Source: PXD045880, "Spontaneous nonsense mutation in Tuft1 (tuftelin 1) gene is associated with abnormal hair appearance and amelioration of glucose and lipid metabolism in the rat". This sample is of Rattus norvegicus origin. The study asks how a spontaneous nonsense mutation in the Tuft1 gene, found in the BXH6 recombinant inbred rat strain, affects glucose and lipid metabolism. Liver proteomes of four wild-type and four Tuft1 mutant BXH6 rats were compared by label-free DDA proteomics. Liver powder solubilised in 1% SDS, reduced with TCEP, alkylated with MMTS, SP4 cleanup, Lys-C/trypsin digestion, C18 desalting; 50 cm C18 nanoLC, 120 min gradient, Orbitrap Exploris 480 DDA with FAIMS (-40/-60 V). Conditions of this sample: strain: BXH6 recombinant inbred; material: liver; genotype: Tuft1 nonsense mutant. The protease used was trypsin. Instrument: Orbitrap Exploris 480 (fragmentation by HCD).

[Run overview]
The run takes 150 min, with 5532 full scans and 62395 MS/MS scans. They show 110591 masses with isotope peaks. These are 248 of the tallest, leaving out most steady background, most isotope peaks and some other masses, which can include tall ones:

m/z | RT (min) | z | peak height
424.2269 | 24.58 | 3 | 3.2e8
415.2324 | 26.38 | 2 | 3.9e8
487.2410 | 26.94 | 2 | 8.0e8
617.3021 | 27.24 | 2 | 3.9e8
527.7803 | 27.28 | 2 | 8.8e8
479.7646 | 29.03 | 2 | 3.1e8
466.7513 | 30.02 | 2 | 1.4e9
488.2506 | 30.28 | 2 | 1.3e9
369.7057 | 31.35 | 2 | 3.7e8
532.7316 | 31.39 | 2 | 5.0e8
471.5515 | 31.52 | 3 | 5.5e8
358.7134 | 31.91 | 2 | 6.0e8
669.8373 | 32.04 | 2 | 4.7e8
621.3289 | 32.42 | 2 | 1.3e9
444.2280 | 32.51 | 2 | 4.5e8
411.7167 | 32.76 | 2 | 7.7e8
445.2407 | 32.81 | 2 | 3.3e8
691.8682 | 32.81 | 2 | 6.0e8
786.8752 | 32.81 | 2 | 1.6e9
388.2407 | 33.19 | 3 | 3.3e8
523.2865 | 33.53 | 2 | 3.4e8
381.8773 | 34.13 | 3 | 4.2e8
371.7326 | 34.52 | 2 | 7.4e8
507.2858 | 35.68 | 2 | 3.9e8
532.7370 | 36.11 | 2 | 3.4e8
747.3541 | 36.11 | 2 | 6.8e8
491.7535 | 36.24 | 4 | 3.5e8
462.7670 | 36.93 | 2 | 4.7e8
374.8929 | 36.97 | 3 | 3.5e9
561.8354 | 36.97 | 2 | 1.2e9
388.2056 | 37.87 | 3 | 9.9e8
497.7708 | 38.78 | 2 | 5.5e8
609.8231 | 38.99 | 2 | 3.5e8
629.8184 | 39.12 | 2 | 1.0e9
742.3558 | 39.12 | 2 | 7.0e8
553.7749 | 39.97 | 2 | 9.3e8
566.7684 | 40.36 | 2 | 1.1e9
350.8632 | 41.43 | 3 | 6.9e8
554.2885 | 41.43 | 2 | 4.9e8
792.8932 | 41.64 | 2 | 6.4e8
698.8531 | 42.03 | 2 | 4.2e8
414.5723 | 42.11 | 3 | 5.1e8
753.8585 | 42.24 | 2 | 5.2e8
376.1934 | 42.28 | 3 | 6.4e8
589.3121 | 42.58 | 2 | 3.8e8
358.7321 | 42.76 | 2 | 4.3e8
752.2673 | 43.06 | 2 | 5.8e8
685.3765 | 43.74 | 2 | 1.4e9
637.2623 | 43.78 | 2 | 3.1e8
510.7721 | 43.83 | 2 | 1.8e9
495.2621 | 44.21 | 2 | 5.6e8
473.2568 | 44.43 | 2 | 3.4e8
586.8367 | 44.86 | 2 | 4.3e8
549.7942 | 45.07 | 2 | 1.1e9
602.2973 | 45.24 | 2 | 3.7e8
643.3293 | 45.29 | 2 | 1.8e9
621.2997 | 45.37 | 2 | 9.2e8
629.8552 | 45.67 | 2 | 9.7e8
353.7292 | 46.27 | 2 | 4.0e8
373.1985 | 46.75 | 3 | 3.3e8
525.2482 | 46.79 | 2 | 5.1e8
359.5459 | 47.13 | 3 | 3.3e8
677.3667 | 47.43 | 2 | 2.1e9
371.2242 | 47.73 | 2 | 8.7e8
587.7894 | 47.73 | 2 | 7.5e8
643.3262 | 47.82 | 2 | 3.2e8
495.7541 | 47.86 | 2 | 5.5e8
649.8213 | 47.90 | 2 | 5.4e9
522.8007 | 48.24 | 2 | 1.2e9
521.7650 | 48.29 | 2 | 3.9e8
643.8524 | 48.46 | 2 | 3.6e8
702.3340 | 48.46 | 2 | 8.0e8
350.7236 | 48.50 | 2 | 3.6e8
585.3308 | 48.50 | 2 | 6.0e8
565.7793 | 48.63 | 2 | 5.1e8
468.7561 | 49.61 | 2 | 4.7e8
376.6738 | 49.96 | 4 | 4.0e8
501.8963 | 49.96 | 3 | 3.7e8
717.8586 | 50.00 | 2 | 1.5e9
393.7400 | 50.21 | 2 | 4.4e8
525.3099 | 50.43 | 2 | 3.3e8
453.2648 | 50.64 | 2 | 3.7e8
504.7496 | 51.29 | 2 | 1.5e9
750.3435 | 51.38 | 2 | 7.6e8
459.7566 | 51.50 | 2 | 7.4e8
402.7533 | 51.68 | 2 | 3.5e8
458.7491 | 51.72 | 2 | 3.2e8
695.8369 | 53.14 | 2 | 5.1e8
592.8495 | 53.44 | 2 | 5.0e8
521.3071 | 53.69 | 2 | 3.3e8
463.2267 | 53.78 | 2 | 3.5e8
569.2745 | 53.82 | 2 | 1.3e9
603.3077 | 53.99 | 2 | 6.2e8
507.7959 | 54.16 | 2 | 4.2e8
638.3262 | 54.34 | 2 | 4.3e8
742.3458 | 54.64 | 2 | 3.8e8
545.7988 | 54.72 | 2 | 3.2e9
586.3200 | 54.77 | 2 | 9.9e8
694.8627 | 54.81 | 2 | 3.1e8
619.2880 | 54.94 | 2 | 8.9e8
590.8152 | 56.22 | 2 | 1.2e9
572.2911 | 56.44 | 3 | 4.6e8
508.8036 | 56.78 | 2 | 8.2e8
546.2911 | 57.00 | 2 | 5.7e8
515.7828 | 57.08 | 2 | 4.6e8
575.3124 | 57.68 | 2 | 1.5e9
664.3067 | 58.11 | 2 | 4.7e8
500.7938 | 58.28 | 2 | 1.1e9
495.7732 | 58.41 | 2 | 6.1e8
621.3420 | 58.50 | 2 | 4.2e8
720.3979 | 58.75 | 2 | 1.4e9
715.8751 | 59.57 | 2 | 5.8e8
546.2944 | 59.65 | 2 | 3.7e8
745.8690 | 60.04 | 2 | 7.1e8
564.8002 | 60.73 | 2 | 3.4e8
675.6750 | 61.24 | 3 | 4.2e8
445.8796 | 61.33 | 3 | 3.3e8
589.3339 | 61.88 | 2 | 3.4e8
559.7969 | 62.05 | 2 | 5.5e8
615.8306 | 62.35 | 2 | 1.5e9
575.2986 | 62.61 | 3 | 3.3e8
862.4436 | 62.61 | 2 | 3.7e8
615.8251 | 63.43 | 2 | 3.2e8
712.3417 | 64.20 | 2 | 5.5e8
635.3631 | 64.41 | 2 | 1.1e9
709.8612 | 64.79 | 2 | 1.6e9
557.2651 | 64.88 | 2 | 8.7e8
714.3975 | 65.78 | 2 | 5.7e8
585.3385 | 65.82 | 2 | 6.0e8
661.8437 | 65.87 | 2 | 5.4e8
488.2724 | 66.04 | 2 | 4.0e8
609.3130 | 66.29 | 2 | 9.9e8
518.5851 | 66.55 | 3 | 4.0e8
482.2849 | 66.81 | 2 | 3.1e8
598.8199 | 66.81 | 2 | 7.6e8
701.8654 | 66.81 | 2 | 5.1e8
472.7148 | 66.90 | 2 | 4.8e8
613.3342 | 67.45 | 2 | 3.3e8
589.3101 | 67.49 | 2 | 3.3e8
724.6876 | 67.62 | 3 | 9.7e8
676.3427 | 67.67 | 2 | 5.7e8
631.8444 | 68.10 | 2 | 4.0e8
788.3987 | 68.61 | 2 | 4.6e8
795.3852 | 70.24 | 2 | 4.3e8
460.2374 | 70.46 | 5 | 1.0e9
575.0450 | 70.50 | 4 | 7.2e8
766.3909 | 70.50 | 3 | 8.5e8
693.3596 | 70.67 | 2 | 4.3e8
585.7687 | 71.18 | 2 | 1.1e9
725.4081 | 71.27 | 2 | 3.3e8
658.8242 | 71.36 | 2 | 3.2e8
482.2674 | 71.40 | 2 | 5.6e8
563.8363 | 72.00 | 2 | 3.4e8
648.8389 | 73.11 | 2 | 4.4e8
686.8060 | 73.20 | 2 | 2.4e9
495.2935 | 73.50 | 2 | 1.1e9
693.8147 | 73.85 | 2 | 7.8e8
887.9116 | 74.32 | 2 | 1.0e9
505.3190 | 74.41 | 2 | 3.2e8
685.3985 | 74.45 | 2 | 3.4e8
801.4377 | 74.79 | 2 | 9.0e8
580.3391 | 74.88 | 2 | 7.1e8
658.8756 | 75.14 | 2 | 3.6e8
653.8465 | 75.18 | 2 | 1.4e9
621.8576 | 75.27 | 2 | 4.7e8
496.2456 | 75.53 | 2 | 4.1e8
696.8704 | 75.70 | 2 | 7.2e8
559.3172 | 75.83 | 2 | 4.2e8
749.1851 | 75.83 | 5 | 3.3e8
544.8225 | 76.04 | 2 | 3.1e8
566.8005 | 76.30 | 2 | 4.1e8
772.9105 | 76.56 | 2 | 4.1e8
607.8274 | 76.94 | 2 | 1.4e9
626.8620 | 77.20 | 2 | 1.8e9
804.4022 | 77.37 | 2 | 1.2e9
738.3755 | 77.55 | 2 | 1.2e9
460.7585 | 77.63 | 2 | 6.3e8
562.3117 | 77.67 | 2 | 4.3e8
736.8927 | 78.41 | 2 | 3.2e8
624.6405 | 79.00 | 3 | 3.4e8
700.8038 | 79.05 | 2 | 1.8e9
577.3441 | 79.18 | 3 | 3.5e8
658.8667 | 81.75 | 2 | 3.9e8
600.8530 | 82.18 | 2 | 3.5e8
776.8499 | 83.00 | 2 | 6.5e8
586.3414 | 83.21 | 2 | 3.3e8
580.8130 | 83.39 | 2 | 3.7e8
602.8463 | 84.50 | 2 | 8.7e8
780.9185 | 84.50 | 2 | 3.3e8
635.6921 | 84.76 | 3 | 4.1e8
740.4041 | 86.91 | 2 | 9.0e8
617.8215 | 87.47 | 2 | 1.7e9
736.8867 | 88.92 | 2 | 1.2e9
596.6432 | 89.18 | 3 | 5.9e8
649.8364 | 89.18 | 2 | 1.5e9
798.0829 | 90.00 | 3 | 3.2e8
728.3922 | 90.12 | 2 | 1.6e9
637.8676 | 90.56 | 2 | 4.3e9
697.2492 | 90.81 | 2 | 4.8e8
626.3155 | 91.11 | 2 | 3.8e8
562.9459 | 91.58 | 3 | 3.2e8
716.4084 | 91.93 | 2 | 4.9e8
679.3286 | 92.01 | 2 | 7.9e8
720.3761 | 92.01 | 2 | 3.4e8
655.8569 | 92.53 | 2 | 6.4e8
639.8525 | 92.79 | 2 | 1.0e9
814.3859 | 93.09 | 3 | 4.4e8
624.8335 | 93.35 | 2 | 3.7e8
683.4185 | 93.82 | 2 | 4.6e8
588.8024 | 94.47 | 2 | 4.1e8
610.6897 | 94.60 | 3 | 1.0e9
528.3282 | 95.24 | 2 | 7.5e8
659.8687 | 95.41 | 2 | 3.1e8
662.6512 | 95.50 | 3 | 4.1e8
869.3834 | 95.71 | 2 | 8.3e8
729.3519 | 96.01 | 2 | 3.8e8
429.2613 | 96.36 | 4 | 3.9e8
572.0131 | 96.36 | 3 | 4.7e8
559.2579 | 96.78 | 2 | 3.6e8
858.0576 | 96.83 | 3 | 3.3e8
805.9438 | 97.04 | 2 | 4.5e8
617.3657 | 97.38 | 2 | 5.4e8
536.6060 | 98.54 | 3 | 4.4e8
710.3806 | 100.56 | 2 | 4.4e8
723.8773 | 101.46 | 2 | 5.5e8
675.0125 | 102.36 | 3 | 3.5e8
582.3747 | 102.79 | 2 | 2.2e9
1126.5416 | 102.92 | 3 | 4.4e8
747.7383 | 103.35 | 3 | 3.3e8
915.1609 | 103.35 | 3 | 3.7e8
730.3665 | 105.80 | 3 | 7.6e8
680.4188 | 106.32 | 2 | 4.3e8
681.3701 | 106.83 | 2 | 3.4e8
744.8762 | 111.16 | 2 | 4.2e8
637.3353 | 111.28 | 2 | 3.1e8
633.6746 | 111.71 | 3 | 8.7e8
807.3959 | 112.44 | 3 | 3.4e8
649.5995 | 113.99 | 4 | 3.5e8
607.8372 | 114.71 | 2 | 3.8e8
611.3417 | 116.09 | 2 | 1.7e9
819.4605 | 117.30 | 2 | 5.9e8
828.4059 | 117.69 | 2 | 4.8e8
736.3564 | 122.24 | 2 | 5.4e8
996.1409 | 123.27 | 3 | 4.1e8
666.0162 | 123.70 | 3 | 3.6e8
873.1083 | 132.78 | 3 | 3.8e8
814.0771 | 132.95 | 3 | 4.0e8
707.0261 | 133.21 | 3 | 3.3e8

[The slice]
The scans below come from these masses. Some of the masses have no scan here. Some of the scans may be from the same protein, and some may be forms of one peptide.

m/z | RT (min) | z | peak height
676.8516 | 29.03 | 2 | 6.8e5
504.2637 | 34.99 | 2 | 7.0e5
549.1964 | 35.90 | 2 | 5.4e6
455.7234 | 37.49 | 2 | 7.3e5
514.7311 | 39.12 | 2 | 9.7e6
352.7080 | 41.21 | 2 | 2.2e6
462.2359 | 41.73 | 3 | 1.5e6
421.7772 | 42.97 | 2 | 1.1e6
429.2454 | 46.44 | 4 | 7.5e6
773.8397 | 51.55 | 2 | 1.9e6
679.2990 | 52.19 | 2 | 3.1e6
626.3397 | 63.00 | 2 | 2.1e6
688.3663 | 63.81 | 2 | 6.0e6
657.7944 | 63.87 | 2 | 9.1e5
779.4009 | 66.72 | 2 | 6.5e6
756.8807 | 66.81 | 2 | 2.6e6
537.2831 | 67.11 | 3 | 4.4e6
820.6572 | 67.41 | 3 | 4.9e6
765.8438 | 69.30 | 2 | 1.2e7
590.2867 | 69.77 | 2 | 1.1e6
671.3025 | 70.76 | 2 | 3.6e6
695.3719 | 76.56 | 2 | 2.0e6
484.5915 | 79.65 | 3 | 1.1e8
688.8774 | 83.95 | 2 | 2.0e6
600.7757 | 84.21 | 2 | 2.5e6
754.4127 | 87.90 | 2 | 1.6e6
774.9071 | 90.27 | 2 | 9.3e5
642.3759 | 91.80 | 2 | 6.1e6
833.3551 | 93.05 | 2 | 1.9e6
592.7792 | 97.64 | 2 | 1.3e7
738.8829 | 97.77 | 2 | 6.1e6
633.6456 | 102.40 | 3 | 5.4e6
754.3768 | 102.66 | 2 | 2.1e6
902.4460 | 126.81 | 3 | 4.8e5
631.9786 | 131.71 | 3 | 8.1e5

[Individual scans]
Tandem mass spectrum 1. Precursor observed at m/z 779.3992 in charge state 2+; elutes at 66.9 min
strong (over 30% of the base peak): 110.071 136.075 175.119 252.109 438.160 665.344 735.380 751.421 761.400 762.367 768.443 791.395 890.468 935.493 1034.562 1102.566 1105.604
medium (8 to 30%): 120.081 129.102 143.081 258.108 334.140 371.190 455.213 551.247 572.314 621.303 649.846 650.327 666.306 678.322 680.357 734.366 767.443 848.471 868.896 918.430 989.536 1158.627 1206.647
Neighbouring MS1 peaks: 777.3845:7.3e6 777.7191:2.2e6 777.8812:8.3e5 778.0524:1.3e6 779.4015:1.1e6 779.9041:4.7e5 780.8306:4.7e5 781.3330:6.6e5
Fragment annotation: y1 +R (175.119) | y5 (572.314) | y6 +Y (735.380) | y8 +SL (935.493) | y9 +V (1034.562) | y10 +A (1105.604) | y11 +T (1206.647) | b3-H2O (334.140) | Y immonium (136.075)
Candidate: TSYTAVSLYSNPVR - 0.99
Protein: Decorin (Dcn, Q01129)

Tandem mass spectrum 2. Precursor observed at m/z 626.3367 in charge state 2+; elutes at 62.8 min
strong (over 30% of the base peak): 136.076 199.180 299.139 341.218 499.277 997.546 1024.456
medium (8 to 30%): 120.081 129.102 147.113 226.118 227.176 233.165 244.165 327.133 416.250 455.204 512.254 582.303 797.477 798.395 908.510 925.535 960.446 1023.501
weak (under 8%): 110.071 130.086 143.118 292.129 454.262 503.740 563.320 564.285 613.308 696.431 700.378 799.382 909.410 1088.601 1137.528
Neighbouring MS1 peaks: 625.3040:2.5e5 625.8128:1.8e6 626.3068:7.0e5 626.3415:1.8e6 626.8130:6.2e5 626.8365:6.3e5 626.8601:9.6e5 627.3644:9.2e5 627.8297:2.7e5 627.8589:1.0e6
Fragment annotation: y1 +K (147.113) | y2 +P (244.165) | y3 +P (341.218) | y6 +IEI (696.431) | y7 +T (797.477) | y8 +Q (925.535) | y9 +Y (1088.601) | b2 +YY (327.133) | y1-H2O (129.102) | y1-NH3 (130.086) | y8-NH3 (908.510) | y8-H2O++ (454.262) | a2 (299.139) | internal-YQ (292.129) | Y immonium (136.076)
Candidate: YYQTIEIPPK - 0.99
Protein: Complement C3 (C3, P01026)

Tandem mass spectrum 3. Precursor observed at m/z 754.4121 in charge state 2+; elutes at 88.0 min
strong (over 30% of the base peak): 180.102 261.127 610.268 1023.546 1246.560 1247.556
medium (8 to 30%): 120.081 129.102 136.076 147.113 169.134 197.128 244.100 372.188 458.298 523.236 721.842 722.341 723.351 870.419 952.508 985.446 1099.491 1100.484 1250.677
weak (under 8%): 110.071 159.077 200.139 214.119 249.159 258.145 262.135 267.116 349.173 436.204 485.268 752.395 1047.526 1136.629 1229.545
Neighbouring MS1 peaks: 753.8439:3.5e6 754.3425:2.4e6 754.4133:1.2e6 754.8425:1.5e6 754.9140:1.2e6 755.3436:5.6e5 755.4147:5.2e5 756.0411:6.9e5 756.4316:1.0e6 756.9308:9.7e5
Fragment annotation: y1 +K (147.113) | y6 (752.395) | y8 +SI (952.508) | y9 +A (1023.546) | y10 +I (1136.629) | y11 +N (1250.677) | b2 +SA (159.077) | b3 +V (258.145) | b4 +N (372.188) | b5 +I (485.268) | y1-H2O (129.102) | Y immonium (136.076)
Candidate: SAVNIASIQNYLSK - 0.99
Protein: NBAS subunit of NRZ tethering complex (Nbas, F1M0U5)
Probable second peptide in the scan: LM(+15.99)FNDFLSSSSDK (2+, m/z 753.85): b2 (261.127) | y3 (349.173) | y4 (436.204) | y5 (523.236) | y6 (610.268) | y7 (723.351) | y8 (870.419) | y9 (985.446) | y10 (1099.491) | y11 (1246.560)

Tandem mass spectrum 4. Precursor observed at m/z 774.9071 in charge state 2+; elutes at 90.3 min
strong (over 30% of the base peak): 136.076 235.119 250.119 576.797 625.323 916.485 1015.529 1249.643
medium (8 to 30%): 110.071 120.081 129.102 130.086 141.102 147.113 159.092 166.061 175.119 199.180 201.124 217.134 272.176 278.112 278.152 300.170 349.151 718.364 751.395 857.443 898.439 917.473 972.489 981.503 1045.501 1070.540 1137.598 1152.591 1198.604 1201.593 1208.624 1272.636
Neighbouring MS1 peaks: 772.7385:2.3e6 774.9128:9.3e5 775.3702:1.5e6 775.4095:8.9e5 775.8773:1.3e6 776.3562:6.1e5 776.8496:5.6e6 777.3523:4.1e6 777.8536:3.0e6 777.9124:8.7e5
Fragment annotation: y1 +K (147.113) | y2 +M (278.152) | y8 (1015.529) | y9 +H (1152.591) | y9++ (576.797) | y10 +P (1249.643) | y10++ (625.323) | y11++ +W (718.364) | b2 +IW (300.170) | y1-H2O (129.102) | y1-NH3 (130.086) | a2 (272.176) | internal-PH (235.119) | H immonium (110.071) | F immonium (120.081) | Y immonium (136.076) | W immonium (159.092)
Candidate: IWPHVYSFLQMK - 0.99
Protein: GTP:AMP phosphotransferase AK3, mitochondrial (Ak3, A0A8I6G902)
Probable second peptide in the scan: NYAGVFM(+15.99)DAGLTFK (2+, m/z 775.37): b2 (278.112) | b3 (349.151) | y7 (751.395) | y8 (898.439) | y9 (1045.501) | y11 (1201.593) | y12 (1272.636)

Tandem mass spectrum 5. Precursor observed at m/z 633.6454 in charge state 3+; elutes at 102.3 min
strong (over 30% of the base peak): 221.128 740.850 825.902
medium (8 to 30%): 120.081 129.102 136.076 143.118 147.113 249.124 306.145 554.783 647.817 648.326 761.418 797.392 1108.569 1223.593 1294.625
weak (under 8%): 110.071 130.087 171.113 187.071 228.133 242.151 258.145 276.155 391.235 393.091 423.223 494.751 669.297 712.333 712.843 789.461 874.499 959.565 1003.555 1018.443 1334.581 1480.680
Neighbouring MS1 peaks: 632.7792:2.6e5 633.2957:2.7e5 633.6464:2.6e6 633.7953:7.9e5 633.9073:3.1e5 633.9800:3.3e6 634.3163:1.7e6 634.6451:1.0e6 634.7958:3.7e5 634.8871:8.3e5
Fragment annotation: y1 +K (147.113) | y2 +E (276.155) | y3 +F (423.223) | y6 +RPL (789.461) | y8 +GL (959.565) | y9 +C(+45.99) (1108.569) | y9++ (554.783) | y10 +D (1223.593) | y11 +A (1294.625) | y11++ (647.817) | y12++ +E (712.333) | y13 +G (1480.680) | y13++ (740.850) | y14++ +L (797.392) | y15++ +G (825.902) | b2 +TF (249.124) | b3 +G (306.145) | y1-H2O (129.102) | y1-NH3 (130.087) | y2-H2O (258.145) | a2 (221.128) | internal-GL-CO (143.118) | internal-GL (171.113) | internal-GE (187.071) | internal-GLG (228.133) | internal-ADC(+45.99)G (393.091) | F immonium (120.081)
Candidate: TFGLGEADC(+45.99)GLRPLFEK - 0.99
Protein: Prothrombin (F2, P18292)

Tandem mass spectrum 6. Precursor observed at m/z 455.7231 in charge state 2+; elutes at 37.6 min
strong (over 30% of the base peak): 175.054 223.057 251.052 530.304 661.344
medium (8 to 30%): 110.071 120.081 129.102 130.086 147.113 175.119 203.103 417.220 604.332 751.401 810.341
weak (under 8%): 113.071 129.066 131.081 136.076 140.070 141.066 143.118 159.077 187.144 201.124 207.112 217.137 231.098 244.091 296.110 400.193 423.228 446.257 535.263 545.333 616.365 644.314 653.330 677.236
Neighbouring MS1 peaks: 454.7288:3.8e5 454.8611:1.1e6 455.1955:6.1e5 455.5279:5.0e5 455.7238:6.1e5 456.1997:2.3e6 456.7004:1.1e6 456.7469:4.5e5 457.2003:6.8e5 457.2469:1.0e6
Fragment annotation: y1 +K (147.113) | y3 +FE (423.228) | y5 +MV (653.330) | y1-H2O (129.102) | y1-NH3 (130.086) | F immonium (120.081)
Candidate: EQMVFEK - 0.90
Protein: Coatomer subunit zeta (Copz2, A0ABK0LAY8)

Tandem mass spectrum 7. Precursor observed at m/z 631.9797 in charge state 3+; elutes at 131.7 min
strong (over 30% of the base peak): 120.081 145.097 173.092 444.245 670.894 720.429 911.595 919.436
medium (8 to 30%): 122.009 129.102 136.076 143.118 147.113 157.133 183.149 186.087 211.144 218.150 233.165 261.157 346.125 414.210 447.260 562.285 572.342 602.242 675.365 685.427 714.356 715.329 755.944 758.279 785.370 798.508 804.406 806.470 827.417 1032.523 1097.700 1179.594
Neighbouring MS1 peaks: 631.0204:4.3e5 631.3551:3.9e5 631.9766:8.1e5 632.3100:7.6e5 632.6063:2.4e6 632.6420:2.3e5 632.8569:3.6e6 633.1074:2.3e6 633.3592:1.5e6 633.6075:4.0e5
Fragment annotation: y1 +K (147.113) | y3 +GG (261.157) | y5 +SV (447.260) | y6 +D (562.285) | y7 +L (675.365) | y8 +E (804.406) | y9 +D (919.436) | y10 +I (1032.523) | y11 +F (1179.594) | b2 +AN (186.087) | b6 (602.242) | b7 +I (715.329) | y1-H2O (129.102) | internal-PC(+45.99)V (346.125) | F immonium (120.081)
Candidate: ANAPC(+45.99)VIFIDELDSVGGK - 0.99
Protein: ATP-dependent zinc metalloprotease YME1L1 (Yme1l1, Q925S8)

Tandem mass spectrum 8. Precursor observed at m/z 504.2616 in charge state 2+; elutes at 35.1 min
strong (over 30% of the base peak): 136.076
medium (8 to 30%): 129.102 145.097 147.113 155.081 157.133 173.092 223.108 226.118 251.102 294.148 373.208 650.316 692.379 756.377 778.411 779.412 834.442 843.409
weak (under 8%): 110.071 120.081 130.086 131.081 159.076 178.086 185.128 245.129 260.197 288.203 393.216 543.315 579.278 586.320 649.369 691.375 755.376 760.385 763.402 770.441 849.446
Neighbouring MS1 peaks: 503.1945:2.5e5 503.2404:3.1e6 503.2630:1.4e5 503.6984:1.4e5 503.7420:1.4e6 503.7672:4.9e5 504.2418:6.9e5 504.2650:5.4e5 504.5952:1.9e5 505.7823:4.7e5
Fragment annotation: y1 +K (147.113) | y5 (649.369) | y6 +E (778.411) | y7 +A (849.446) | b2 +AS (159.076) | y1-H2O (129.102) | y1-NH3 (130.086) | a2 (131.081) | F immonium (120.081)
Candidate: ASAELFNQK - 0.99
Protein: Hydroxymethylglutaryl-CoA synthase, cytoplasmic (Hmgcs1, P17425)

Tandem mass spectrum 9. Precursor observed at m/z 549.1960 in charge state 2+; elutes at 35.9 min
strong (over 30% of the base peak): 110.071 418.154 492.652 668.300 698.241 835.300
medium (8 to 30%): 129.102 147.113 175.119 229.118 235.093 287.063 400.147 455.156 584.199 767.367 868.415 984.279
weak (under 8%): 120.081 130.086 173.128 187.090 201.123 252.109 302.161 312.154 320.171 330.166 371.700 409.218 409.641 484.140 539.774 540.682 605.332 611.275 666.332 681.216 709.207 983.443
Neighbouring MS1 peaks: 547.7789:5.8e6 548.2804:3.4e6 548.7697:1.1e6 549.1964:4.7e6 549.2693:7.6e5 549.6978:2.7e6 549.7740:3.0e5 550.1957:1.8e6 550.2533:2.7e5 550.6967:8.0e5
Fragment annotation: y1 +R (175.119) | y3 +MC(+45.99) (455.156) | y4 +E (584.199) | y5 +N (698.241) | y6 +H (835.300) | y6++ (418.154) | y7++ +C(+45.99) (492.652) | b3 +LC(+45.99)H (400.147) | y5-NH3 (681.216) | y6-NH3++ (409.641) | y7-NH3++ (484.140) | a2 (235.093) | precursor-NH3++ (540.682) | internal-HN (252.109) | internal-C(+45.99)H (287.063) | H immonium (110.071)
Candidate: LC(+45.99)HNEMC(+45.99)R - 0.99
Protein: Complement C3 (C3, P01026)

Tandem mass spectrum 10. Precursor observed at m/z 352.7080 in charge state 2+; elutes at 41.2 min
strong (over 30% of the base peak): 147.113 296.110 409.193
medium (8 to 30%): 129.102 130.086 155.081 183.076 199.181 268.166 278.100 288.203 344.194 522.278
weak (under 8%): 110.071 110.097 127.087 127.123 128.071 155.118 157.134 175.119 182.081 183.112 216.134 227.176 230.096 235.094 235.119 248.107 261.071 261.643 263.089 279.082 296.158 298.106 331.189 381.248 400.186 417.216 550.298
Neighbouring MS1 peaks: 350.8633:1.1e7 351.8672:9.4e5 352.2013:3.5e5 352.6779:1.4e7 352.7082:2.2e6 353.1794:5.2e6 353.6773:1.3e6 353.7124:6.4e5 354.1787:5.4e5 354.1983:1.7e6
Fragment annotation: no assignments
Candidate: not identified

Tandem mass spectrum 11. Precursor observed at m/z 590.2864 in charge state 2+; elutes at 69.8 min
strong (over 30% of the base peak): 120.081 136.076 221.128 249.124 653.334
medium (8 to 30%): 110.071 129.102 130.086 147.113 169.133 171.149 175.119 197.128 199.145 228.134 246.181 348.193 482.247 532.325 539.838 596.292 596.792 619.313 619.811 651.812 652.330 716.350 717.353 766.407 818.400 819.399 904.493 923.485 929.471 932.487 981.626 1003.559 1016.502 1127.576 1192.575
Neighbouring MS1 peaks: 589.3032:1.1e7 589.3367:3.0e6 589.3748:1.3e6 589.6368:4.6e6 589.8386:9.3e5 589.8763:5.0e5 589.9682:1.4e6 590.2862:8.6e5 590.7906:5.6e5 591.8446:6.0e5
Fragment annotation: y1 +R (175.119) | y6 (766.407) | y7 +Y (929.471) | y8 +S (1016.502) | Y immonium (136.076)
Candidate: YSYLYDLSR - 0.99
Protein: NBAS subunit of NRZ tethering complex (Nbas, F1M0U5)

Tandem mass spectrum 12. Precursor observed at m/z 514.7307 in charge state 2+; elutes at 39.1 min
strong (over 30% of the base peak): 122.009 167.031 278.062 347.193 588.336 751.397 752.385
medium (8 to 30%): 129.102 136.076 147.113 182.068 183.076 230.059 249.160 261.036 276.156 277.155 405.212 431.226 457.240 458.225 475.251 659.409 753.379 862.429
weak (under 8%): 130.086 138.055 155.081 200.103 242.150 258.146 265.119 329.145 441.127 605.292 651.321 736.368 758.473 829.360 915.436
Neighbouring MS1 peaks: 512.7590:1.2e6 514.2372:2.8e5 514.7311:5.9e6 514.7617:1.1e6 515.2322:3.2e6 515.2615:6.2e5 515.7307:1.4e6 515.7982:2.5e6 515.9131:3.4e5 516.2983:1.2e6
Fragment annotation: y1 +K (147.113) | y2 +E (276.156) | y3 +A (347.193) | y4 +Q (475.251) | y5 +L (588.336) | y6 +Y (751.397) | b2 +C(+45.99)Q (278.062) | b3 +Y (441.127) | y1-H2O (129.102) | y1-NH3 (130.086) | y2-H2O (258.146) | y4-H2O (457.240) | y4-NH3 (458.225) | y7-NH3 (862.429) | y7-H2O++ (431.226) | b2-NH3 (261.036) | a1 (122.009) | internal-QA (200.103) | internal-LQ (242.150) | internal-YL-CO (249.160) | internal-YL (277.155) | internal-QAE (329.145) | internal-QYL (405.212) | Y immonium (136.076)
Candidate: C(+45.99)QYLQAEK - 0.99
Protein: Myosin-9 (Myh9, Q62812)

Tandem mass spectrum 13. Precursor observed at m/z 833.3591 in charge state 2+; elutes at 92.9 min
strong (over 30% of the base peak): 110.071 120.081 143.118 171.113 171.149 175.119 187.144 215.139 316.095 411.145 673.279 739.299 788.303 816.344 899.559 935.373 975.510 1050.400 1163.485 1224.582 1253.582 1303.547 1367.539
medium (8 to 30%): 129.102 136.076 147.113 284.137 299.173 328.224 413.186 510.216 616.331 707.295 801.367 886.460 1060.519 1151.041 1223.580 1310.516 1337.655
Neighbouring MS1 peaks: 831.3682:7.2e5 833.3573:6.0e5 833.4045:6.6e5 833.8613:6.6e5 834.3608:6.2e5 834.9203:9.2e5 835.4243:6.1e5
Fragment annotation: y1 +R (175.119) | y3 +C(+45.99)S (411.145) | y4 +V (510.216) | y5 +Y (673.279) | y6 +D (788.303) | y7 +F (935.373) | y8 +D (1050.400) | y9 +L (1163.485) | y10 +M(+15.99) (1310.516) | y11 +G (1367.539) | b2 +AV (171.113) | b3 +Q (299.173) | y11-CH4SO (1303.547) | y12-H2O++ (739.299) | a2 (143.118) | F immonium (120.081) | Y immonium (136.076)
Candidate: AVQGM(+15.99)LDFDYVC(+45.99)SR - 0.99
Protein: ATP-citrate synthase (Acly, P16638)

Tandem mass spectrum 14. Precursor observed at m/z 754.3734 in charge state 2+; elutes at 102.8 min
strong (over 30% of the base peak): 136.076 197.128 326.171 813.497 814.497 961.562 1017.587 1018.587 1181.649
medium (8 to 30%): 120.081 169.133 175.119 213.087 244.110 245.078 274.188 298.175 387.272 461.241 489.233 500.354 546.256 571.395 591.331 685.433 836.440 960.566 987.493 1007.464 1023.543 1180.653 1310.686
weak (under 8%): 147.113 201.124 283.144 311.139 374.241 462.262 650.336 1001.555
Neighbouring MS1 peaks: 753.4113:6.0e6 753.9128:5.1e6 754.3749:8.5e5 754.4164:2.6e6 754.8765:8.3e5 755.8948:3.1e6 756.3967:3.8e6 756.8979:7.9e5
Fragment annotation: y1 +K (147.113) | y3 +VQ (374.241) | y7 (836.440) | b2 +ED (245.078)
Candidate: EDINSLC(+45.99)LTVVQK - 0.90
Protein: Hydroxymethylglutaryl-CoA synthase, cytoplasmic (Hmgcs1, P17425)

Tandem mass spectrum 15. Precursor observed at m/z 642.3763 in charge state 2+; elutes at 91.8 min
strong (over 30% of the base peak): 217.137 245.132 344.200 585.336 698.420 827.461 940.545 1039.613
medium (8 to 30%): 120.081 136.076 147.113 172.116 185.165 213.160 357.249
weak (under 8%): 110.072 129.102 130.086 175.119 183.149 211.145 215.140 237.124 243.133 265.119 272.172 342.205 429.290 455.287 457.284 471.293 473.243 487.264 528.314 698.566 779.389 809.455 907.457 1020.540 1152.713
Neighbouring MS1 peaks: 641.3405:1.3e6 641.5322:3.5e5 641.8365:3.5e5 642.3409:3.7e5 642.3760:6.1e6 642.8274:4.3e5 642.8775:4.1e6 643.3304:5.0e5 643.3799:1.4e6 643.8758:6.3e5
Fragment annotation: y1 +K (147.113) | y3 +PL (357.249) | y4 +N (471.293) | y5 +G (528.314) | y6 +G (585.336) | y7 +L (698.420) | y8 +E (827.461) | y9 +I (940.545) | y10 +V (1039.613) | b2 +MI (245.132) | b3 +V (344.200) | b4 +I (457.284) | y1-H2O (129.102) | y1-NH3 (130.086) | y8-H2O (809.455) | a2 (217.137) | a4 (429.290) | internal-PL-CO (183.149) | internal-IV-CO (185.165) | internal-PL (211.145) | internal-IV (213.160) | internal-IE-CO (215.140) | internal-IE (243.133) | internal-VIE (342.205) | internal-IVIE (455.287)
Candidate: MIVIELGGNPLK - 0.99
Protein: Decorin (Dcn, Q01129)

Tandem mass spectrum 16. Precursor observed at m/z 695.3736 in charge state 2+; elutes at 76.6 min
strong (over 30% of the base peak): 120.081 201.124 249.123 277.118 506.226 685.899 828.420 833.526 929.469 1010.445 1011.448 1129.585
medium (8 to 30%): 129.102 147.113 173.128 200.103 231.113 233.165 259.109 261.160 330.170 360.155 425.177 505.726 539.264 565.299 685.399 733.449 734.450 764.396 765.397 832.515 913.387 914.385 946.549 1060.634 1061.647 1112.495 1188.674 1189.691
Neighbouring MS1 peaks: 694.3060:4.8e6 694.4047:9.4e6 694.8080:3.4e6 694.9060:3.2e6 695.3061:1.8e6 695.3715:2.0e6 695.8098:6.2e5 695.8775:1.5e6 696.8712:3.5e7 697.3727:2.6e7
Fragment annotation: y7 (828.420) | y8 +T (929.469) | y10 +SL (1129.585) | y10++ (565.299) | b2 +LF (261.160) | a2 (233.165) | F immonium (120.081)
Candidate: LFSLTPAEVEQR - 0.90
Protein: Sorting nexin-17 (Snx17, Q6AYS6)

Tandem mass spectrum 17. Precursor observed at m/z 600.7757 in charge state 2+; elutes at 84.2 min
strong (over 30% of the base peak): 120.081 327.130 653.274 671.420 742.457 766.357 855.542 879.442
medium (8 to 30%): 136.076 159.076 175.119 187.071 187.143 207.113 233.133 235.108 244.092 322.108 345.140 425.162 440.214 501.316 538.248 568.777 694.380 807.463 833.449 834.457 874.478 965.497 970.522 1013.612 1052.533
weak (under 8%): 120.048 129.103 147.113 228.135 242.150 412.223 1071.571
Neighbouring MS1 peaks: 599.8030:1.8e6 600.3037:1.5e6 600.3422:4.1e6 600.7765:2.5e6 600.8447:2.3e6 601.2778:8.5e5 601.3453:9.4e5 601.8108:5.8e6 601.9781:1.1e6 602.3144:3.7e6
Fragment annotation: y1 +R (175.119) | y3 +C(+45.99)T (425.162) | y4 +I (538.248) | y5 +D (653.274) | y6 +L (766.357) | y7 +I (879.442) | b3 +SSM(+15.99) (322.108) | precursor-CH4SO++ (568.777)
Candidate: SSM(+15.99)ILDIC(+45.99)TR - 0.99
Protein: Complement C3 (C3, P01026)

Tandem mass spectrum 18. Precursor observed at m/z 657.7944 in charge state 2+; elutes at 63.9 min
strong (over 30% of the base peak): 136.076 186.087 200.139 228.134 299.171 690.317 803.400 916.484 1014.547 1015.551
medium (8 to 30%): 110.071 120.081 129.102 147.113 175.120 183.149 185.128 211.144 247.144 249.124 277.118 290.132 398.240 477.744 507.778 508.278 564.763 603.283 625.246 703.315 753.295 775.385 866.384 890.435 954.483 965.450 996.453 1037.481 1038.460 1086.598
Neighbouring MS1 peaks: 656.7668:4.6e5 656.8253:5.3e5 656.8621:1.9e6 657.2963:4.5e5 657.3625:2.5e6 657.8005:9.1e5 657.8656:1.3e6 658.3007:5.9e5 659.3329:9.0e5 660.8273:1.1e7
Fragment annotation: y1 +R (175.120) | y5 (625.246) | y6 +Q (753.295) | y7 +L (866.384) | y8 +V (965.450) | y9++ +Y (564.763) | Y immonium (136.076)
Candidate: EGYVLQATC(+45.99)ER - 0.90
Protein: Myosin phosphatase Rho-interacting protein (Mprip, Q9ERE6)
Probable second peptide in the scan: ANLVLLSGANEGR (2+, m/z 657.36): b2 (186.087) | b3 (299.171) | b4 (398.240) | y6 (603.283) | y7 (690.317) | y8 (803.400) | y9 (916.484) | y10 (1015.551)

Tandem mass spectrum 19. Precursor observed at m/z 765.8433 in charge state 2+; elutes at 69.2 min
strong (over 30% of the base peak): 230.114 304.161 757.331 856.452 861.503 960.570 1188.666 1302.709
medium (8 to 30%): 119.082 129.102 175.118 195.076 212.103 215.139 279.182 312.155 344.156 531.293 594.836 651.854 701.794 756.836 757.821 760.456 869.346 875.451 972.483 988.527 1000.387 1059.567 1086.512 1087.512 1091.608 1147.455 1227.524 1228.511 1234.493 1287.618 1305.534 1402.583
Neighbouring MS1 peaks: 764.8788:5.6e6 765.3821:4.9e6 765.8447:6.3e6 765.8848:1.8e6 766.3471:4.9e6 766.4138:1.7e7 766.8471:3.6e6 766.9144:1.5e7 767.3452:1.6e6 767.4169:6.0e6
Fragment annotation: y1 +R (175.118) | y2 +E (304.161) | y7 (869.346) | y8 +M (1000.387) | y9 +F (1147.455) | y10 +S (1234.493) | y11 +A (1305.534) | y12 +P (1402.583) | y12++ (701.794) | b5 (531.293) | b11 (1227.524) | b3-H2O (279.182) | precursor-H2O++ (756.836) | precursor-NH3++ (757.331)
Candidate: KPASFMTSIC(+45.99)DER - 0.99
Protein: ATP-citrate synthase (Acly, P16638)

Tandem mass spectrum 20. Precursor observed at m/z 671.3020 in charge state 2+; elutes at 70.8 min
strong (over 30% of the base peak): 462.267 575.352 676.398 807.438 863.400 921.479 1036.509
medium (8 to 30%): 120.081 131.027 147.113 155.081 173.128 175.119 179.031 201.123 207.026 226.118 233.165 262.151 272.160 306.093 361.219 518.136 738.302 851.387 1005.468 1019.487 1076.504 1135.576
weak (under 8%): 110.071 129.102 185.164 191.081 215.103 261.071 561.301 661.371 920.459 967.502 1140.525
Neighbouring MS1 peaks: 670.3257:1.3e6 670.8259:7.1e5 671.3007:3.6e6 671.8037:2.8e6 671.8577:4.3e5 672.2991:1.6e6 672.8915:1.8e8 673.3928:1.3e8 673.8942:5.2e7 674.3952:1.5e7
Fragment annotation: y1 +R (175.119) | y2 +S (262.151) | y3 +V (361.219) | y4 +T (462.267) | y5 +L (575.352) | y6 +T (676.398) | y7 +M (807.438) | y8 +N (921.479) | y9 +D (1036.509) | y10 +V (1135.576) | b2 +GC(+45.99) (207.026) | b3 +V (306.093) | y9-NH3 (1019.487) | b5-NH3 (518.136) | a2 (179.031) | internal-TV-CO (173.128) | internal-TV (201.123) | internal-VD (215.103)
Candidate: GC(+45.99)VDNMTLTVSR - 0.99
Protein: PDZ and LIM domain protein 1 (Pdlim1, P52944)

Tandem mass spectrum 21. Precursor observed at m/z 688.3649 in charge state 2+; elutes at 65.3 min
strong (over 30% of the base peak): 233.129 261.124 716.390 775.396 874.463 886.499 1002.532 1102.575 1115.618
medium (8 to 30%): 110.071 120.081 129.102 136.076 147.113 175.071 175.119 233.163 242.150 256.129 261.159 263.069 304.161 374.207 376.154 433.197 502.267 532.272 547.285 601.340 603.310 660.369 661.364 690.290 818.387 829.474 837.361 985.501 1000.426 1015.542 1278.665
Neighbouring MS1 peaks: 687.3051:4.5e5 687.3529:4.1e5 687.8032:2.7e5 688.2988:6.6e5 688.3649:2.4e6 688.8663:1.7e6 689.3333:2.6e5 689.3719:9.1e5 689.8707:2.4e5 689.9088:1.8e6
Fragment annotation: y1 +R (175.119) | y2 +E (304.161) | y4 +VE (532.272) | y5 +A (603.310) | y6 +L (716.390) | y7 +I (829.474) | y8 +G (886.499) | y9 +E (1015.542) | y10 +S (1102.575) | b2 +SS (175.071) | b3-H2O (256.129)
Candidate: SSVSEGILAVEER - 0.90
Protein: Conserved oligomeric Golgi complex subunit 2 (Cog2, A6KJ08)
Probable second peptide in the scan: PYIQVDIGGGQTK (2+, m/z 688.36): y1 (147.113) | b2 (261.124) | b3 (374.207) | b4 (502.267) | y6 (547.285) | y7 (660.369) | y8 (775.396) | y9 (874.463) | y12 (1278.665)

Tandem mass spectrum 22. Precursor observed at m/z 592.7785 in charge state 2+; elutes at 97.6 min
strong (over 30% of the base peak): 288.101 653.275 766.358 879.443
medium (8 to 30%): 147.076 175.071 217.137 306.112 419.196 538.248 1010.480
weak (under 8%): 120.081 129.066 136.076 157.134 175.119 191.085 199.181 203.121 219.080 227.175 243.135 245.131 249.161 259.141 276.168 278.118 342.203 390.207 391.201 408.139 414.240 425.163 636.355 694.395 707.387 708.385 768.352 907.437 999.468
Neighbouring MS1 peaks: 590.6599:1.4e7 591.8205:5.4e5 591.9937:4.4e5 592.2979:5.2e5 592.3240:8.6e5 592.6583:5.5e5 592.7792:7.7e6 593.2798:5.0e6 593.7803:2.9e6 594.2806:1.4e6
Against scan 17, this peptide measures about 15.99 Da lighter. The peaks in common include scan 17's y1, y3, y4, y5, y6 and y7. Moved by the same mass: scan 17's b3 to 306.112.
Fragment annotation: y1 +R (175.119) | y2 +T (276.168) | y3 +C(+45.99) (425.163) | y4 +I (538.248) | y5 +D (653.275) | y6 +L (766.358) | y7 +I (879.443) | y8 +M (1010.480) | b2 +SS (175.071) | b3 +M (306.112) | b4 +I (419.196) | y2-NH3 (259.141) | y3-NH3 (408.139) | b3-H2O (288.101) | a2 (147.076) | a3 (278.118) | a4 (391.201) | internal-SM-CO (191.085) | internal-IL-CO (199.181) | internal-MI-CO (217.137) | internal-SM (219.080) | internal-IL (227.175) | internal-MI (245.131) | internal-ILD (342.203)
Candidate: SSMILDIC(+45.99)TR - 0.99
Protein: Complement C3 (C3, P01026)

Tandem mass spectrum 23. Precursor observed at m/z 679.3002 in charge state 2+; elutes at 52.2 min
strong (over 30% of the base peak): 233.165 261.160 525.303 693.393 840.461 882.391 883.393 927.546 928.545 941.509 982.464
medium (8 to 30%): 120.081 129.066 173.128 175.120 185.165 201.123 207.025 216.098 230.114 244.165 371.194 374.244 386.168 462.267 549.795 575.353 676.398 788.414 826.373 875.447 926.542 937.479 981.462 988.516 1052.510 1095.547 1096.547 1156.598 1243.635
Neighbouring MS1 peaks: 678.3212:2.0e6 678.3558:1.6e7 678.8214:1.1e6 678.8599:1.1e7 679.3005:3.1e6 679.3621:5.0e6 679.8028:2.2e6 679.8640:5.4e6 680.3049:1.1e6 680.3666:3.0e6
Compared with scan 20, the neutral mass is about 16.00 Da heavier. Recurring here: that scan's b2, y1, y4, y5 and y6. Shifted by that mass: scan 20's y8 to 937.479, y9 to 1052.510.
Fragment annotation: y1 +R (175.120) | y4 +TVS (462.267) | y5 +L (575.353) | y6 +T (676.398) | y8 +NM(+15.99) (937.479) | y9 +D (1052.510) | b2 +GC(+45.99) (207.025)
Candidate: GC(+45.99)VDNM(+15.99)TLTVSR - 0.90
Protein: PDZ and LIM domain protein 1 (Pdlim1, P52944)

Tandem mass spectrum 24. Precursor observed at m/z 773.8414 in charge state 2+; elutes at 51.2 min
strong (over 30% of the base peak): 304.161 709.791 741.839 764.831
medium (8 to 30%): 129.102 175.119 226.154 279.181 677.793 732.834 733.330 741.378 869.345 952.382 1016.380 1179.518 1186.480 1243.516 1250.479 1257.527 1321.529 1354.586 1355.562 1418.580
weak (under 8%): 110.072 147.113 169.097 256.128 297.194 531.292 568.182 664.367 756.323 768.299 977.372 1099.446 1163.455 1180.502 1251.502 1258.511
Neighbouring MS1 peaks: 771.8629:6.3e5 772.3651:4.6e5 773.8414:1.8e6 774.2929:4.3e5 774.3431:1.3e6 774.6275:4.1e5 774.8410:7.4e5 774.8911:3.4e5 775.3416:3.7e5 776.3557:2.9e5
Compared with scan 19, this peptide measures about 16.00 Da heavier. Recurring here: that scan's b5, y1, y2 and y7. Shifted by that mass: scan 19's b11 to 1243.516, y8 to 1016.380, y9 to 1163.455, y10 to 1250.479, y11 to 1321.529.
Fragment annotation: y1 +R (175.119) | y2 +E (304.161) | y4 +C(+45.99)D (568.182) | y6 +SI (768.299) | y7 +T (869.345) | y8 +M(+15.99) (1016.380) | y9 +F (1163.455) | y10 +S (1250.479) | y11 +A (1321.529) | y12 +P (1418.580) | y12++ (709.791) | b2 +KP (226.154) | b3 +A (297.194) | b5 +SF (531.292) | b11 (1243.516) | y8-CH4SO (952.382) | y9-CH4SO (1099.446) | y10-CH4SO (1186.480) | y11-CH4SO (1257.527) | y12-CH4SO++ (677.793) | b3-H2O (279.181) | b11-CH4SO (1179.518) | precursor-CH4SO++ (741.839) | precursor-H2O++ (764.831) | internal-PA (169.097) | internal-PAS (256.128)
Candidate: KPASFM(+15.99)TSIC(+45.99)DER - 0.99
Protein: ATP-citrate synthase (Acly, P16638)

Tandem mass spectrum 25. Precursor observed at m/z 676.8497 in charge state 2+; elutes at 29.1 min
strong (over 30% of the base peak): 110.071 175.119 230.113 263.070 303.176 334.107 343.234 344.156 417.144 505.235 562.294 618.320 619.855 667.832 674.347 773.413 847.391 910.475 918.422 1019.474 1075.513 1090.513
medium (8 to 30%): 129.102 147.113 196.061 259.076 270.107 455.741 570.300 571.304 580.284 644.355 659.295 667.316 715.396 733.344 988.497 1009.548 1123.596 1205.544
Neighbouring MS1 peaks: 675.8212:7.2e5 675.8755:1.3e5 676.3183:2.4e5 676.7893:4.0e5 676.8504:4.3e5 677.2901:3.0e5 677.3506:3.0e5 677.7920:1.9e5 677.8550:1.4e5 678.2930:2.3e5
Fragment annotation: y1 +R (175.119) | y2 +Q (303.176) | y5 +EIE (674.347) | y6 +V (773.413) | y7 +H (910.475) | y7++ (455.741) | y8 +V (1009.548) | y9 +N (1123.596) | y9++ (562.294) | b2 +TQ (230.113) | b3 +N (344.156) | b5 +VH (580.284) | H immonium (110.071)
Candidate: TQNVHVEIEQR - 0.99
Protein: Myosin phosphatase Rho-interacting protein (Mprip, Q9ERE6)

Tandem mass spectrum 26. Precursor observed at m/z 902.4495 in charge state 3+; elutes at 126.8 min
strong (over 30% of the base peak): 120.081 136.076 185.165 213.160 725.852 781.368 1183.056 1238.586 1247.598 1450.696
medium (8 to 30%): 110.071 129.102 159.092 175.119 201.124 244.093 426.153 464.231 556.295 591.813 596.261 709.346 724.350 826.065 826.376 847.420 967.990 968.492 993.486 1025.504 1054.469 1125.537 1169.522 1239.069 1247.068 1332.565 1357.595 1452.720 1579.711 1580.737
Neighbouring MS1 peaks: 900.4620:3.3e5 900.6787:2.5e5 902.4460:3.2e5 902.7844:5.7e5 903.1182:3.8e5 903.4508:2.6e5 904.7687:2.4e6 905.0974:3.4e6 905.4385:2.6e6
Fragment annotation: y1 +R (175.119) | y11 (1450.696) | y11++ (725.852) | y12 +E (1579.711) | y15++ +ELL (967.990) | y18++ +SNN (1125.537) | y19++ +D (1183.056) | y20++ +Q (1247.068) | b2 +VI (213.160) | y12-H2O++ (781.368) | b11-NH3 (1238.586) | a2 (185.165) | internal-QD (244.093) | H immonium (110.071) | F immonium (120.081) | Y immonium (136.076) | y15++ isotope (968.492)
Candidate: VIQDSNNELLEPVC(+45.99)HQLFELYR - 0.90
Protein: Hyccin PI4KA lipid kinase complex subunit 2 (Hycc2, A0ABK0LQQ4)

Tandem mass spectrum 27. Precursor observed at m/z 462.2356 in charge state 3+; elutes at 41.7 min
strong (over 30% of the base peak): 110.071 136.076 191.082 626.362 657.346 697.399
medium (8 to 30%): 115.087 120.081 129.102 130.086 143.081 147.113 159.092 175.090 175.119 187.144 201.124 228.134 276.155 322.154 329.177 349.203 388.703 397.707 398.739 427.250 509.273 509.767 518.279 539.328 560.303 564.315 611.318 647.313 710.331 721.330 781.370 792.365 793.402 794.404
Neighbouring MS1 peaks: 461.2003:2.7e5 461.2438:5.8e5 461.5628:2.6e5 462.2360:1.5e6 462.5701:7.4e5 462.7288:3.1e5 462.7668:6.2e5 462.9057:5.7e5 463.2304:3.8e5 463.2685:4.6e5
Fragment annotation: y1 +R (175.119) | y5 (657.346) | y5++ (329.177) | y6 +H (794.404) | y6++ (397.707) | y8++ +QI (518.279) | y9++ +W (611.318) | y6-H2O++ (388.703) | y8-H2O++ (509.273) | y8-NH3++ (509.767) | a2 (322.154) | H immonium (110.071) | F immonium (120.081) | Y immonium (136.076) | W immonium (159.092)
Candidate: YWQIHPHTFR - 0.99
Protein: Decorin (Dcn, Q01129)

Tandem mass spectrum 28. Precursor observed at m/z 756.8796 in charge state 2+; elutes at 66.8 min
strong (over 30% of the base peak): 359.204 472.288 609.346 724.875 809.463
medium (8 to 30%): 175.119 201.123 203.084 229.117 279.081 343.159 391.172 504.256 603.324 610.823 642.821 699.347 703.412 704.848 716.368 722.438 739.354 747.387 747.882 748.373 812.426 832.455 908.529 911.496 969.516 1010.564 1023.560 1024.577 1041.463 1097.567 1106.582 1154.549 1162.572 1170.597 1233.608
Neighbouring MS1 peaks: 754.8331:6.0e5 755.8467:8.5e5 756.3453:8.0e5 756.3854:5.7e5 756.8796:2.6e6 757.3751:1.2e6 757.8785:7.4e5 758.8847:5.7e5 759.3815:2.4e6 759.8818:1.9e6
Fragment annotation: y1 +R (175.119) | y3 +PS (359.204) | y4 +L (472.288) | y5 +H (609.346) | y6 +L (722.438) | y7 +S (809.463) | y8 +V (908.529) | y9 +D (1023.560) | y10 +M(+15.99) (1170.597) | y11++ +N (642.821) | b2 +DL (229.117) | b3 +N (343.159) | b9 (1041.463) | b10 +L (1154.549) | y11-CH4SO++ (610.823) | b11-H2O (1233.608) | a2 (201.123) | precursor-CH4SO++ (724.875) | precursor-NH3++ (748.373)
Candidate: DLNM(+15.99)DVSLHLPSR - 0.99
Protein: Complement C3 (C3, P01026)

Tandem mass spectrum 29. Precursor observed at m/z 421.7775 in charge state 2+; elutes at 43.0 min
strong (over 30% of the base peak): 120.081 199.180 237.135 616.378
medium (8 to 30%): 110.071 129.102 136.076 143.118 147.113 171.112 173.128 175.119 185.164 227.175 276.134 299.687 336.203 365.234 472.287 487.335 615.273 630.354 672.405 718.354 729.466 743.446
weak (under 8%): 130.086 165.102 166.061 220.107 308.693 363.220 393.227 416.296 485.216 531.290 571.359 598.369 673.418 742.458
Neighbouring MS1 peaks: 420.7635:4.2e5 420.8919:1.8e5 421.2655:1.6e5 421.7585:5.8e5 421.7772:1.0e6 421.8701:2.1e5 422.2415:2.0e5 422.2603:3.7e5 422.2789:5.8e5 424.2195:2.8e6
Fragment annotation: y1 +K (147.113) | y3 +RL (416.296) | y4 +A (487.335) | y5 +E (616.378) | y5++ (308.693) | y6 +I (729.466) | y6++ (365.234) | b2 +II (227.175) | y1-H2O (129.102) | y1-NH3 (130.086) | y5-H2O (598.369) | y5-H2O++ (299.687) | a2 (199.180)
Candidate: IIEARLK - 0.99
Protein: Proteasome subunit beta type-1 (Psmb1, P18421)

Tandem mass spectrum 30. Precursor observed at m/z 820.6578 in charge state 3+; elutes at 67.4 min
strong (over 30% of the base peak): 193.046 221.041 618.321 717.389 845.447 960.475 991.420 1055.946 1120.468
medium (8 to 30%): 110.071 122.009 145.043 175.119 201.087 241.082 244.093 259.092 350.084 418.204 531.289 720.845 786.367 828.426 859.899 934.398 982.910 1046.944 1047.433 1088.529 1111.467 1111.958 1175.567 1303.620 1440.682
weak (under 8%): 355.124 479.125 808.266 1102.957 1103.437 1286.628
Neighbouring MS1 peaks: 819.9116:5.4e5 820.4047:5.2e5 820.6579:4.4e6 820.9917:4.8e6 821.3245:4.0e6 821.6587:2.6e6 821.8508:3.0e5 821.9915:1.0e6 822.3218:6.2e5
Fragment annotation: y1 +R (175.119) | y3 +NE (418.204) | y4 +L (531.289) | y5 +S (618.321) | y6 +V (717.389) | y7 +Q (845.447) | y8 +D (960.475) | y9 +Q (1088.529) | y10 +S (1175.567) | y11 +Q (1303.620) | y12 +H (1440.682) | y12++ (720.845) | y13++ +M (786.367) | y14++ +F (859.899) | y15++ +C(+45.99) (934.398) | y16++ +N (991.420) | y17++ +E (1055.946) | y18++ +E (1120.468) | b2 +C(+45.99)A (221.041) | b3 +E (350.084) | b4 +E (479.125) | b13++ (808.266) | y7-NH3 (828.426) | y16-NH3++ (982.910) | y17-H2O++ (1046.944) | y17-NH3++ (1047.433) | y18-H2O++ (1111.467) | y18-NH3++ (1111.958) | a1 (122.009) | a2 (193.046) | internal-AE (201.087) | internal-EE-H2O (241.082) | internal-EN (244.093) | internal-EE (259.092) | H immonium (110.071)
Candidate: C(+45.99)AEENC(+45.99)FMHQSQDQVSLNER - 0.99
Protein: Complement C3 (C3, P01026)

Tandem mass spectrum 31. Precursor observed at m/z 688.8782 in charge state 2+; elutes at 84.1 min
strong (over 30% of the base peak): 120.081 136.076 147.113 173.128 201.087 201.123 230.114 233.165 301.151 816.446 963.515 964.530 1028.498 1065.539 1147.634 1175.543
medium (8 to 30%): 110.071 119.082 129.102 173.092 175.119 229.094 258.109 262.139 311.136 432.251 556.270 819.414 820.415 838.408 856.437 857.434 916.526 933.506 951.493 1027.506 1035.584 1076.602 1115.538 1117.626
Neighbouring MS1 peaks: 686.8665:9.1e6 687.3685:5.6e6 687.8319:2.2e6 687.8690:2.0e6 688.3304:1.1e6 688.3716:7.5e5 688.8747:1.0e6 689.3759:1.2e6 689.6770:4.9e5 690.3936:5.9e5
Fragment annotation: y1 +K (147.113) | y2 +D (262.139) | y8 (816.446) | y9 +F (963.515) | y10 +I (1076.602) | y11 +A (1147.634) | b2 +TQ (230.114) | b3 +A (301.151) | y1-H2O (129.102) | F immonium (120.081)
Candidate: TQAIFPISSLGDK - 0.99
Protein: Protein 4.2 (Epb42, A6HPL9)

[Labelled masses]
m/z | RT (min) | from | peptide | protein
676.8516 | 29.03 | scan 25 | TQNVHVEIEQR | Mprip
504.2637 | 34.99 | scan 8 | ASAELFNQK | Hmgcs1
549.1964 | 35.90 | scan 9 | LC(+45.99)HNEMC(+45.99)R | C3
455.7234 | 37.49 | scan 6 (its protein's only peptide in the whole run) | EQMVFEK | Copz2 (rests on one peptide)
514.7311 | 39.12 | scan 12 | C(+45.99)QYLQAEK | Myh9
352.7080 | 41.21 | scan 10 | no label | -
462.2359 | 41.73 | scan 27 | YWQIHPHTFR | Dcn
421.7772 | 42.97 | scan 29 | IIEARLK | Psmb1
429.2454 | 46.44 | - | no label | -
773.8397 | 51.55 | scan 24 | KPASFM(+15.99)TSIC(+45.99)DER | Acly
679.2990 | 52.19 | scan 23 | GC(+45.99)VDNM(+15.99)TLTVSR | Pdlim1
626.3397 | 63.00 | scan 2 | YYQTIEIPPK | C3
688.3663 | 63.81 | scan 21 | SSVSEGILAVEER | Cog2
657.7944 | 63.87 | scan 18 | EGYVLQATC(+45.99)ER | Mprip
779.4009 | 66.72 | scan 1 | TSYTAVSLYSNPVR | Dcn
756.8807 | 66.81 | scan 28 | DLNM(+15.99)DVSLHLPSR | C3
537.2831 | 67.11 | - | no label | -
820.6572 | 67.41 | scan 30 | C(+45.99)AEENC(+45.99)FMHQSQDQVSLNER | C3
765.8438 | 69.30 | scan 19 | KPASFMTSIC(+45.99)DER | Acly
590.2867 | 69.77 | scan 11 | YSYLYDLSR | Nbas
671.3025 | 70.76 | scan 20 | GC(+45.99)VDNMTLTVSR | Pdlim1
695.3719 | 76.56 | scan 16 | LFSLTPAEVEQR | Snx17
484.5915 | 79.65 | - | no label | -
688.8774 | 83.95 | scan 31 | TQAIFPISSLGDK | Epb42
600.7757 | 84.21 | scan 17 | SSM(+15.99)ILDIC(+45.99)TR | C3
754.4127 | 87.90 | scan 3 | SAVNIASIQNYLSK | Nbas
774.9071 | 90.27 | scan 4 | IWPHVYSFLQMK | Ak3
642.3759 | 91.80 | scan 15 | MIVIELGGNPLK | Dcn
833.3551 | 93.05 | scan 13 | AVQGM(+15.99)LDFDYVC(+45.99)SR | Acly
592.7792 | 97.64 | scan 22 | SSMILDIC(+45.99)TR | C3
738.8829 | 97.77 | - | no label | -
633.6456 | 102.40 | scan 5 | TFGLGEADC(+45.99)GLRPLFEK | F2
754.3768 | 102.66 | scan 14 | EDINSLC(+45.99)LTVVQK | Hmgcs1
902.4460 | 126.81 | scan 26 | VIQDSNNELLEPVC(+45.99)HQLFELYR | Hycc2
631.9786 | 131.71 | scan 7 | ANAPC(+45.99)VIFIDELDSVGGK | Yme1l1

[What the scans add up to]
- Scans 1, 15 and 27: 3 peptides of Decorin (Dcn, Q01129). These scans cover residues 171-182 and 317-340 of its 354 residues.
- Scans 2, 9, 17, 22, 28 and 30: 5 peptides of Complement C3 (C3, P01026). These scans cover residues 882-891, 1291-1303, 1382-1391 and 1505-1532 of its 1663 residues.
- Scans 3 and 11: 2 peptides of NBAS subunit of NRZ tethering complex (Nbas, F1M0U5). These scans cover residues 598-611 and 2009-2017 of its 2393 residues.
- Scans 8 and 14: 2 peptides of Hydroxymethylglutaryl-CoA synthase, cytoplasmic (Hmgcs1, P17425). These scans cover residues 63-75 and 322-330 of its 520 residues.
- Scans 13, 19 and 24: 2 peptides of ATP-citrate synthase (Acly, P16638). These scans cover residues 507-520 and 835-847 of its 1100 residues.
- Scans 18 and 25: 2 peptides of Myosin phosphatase Rho-interacting protein (Mprip, Q9ERE6). These scans cover residues 633-643 and 720-730 of its 1029 residues.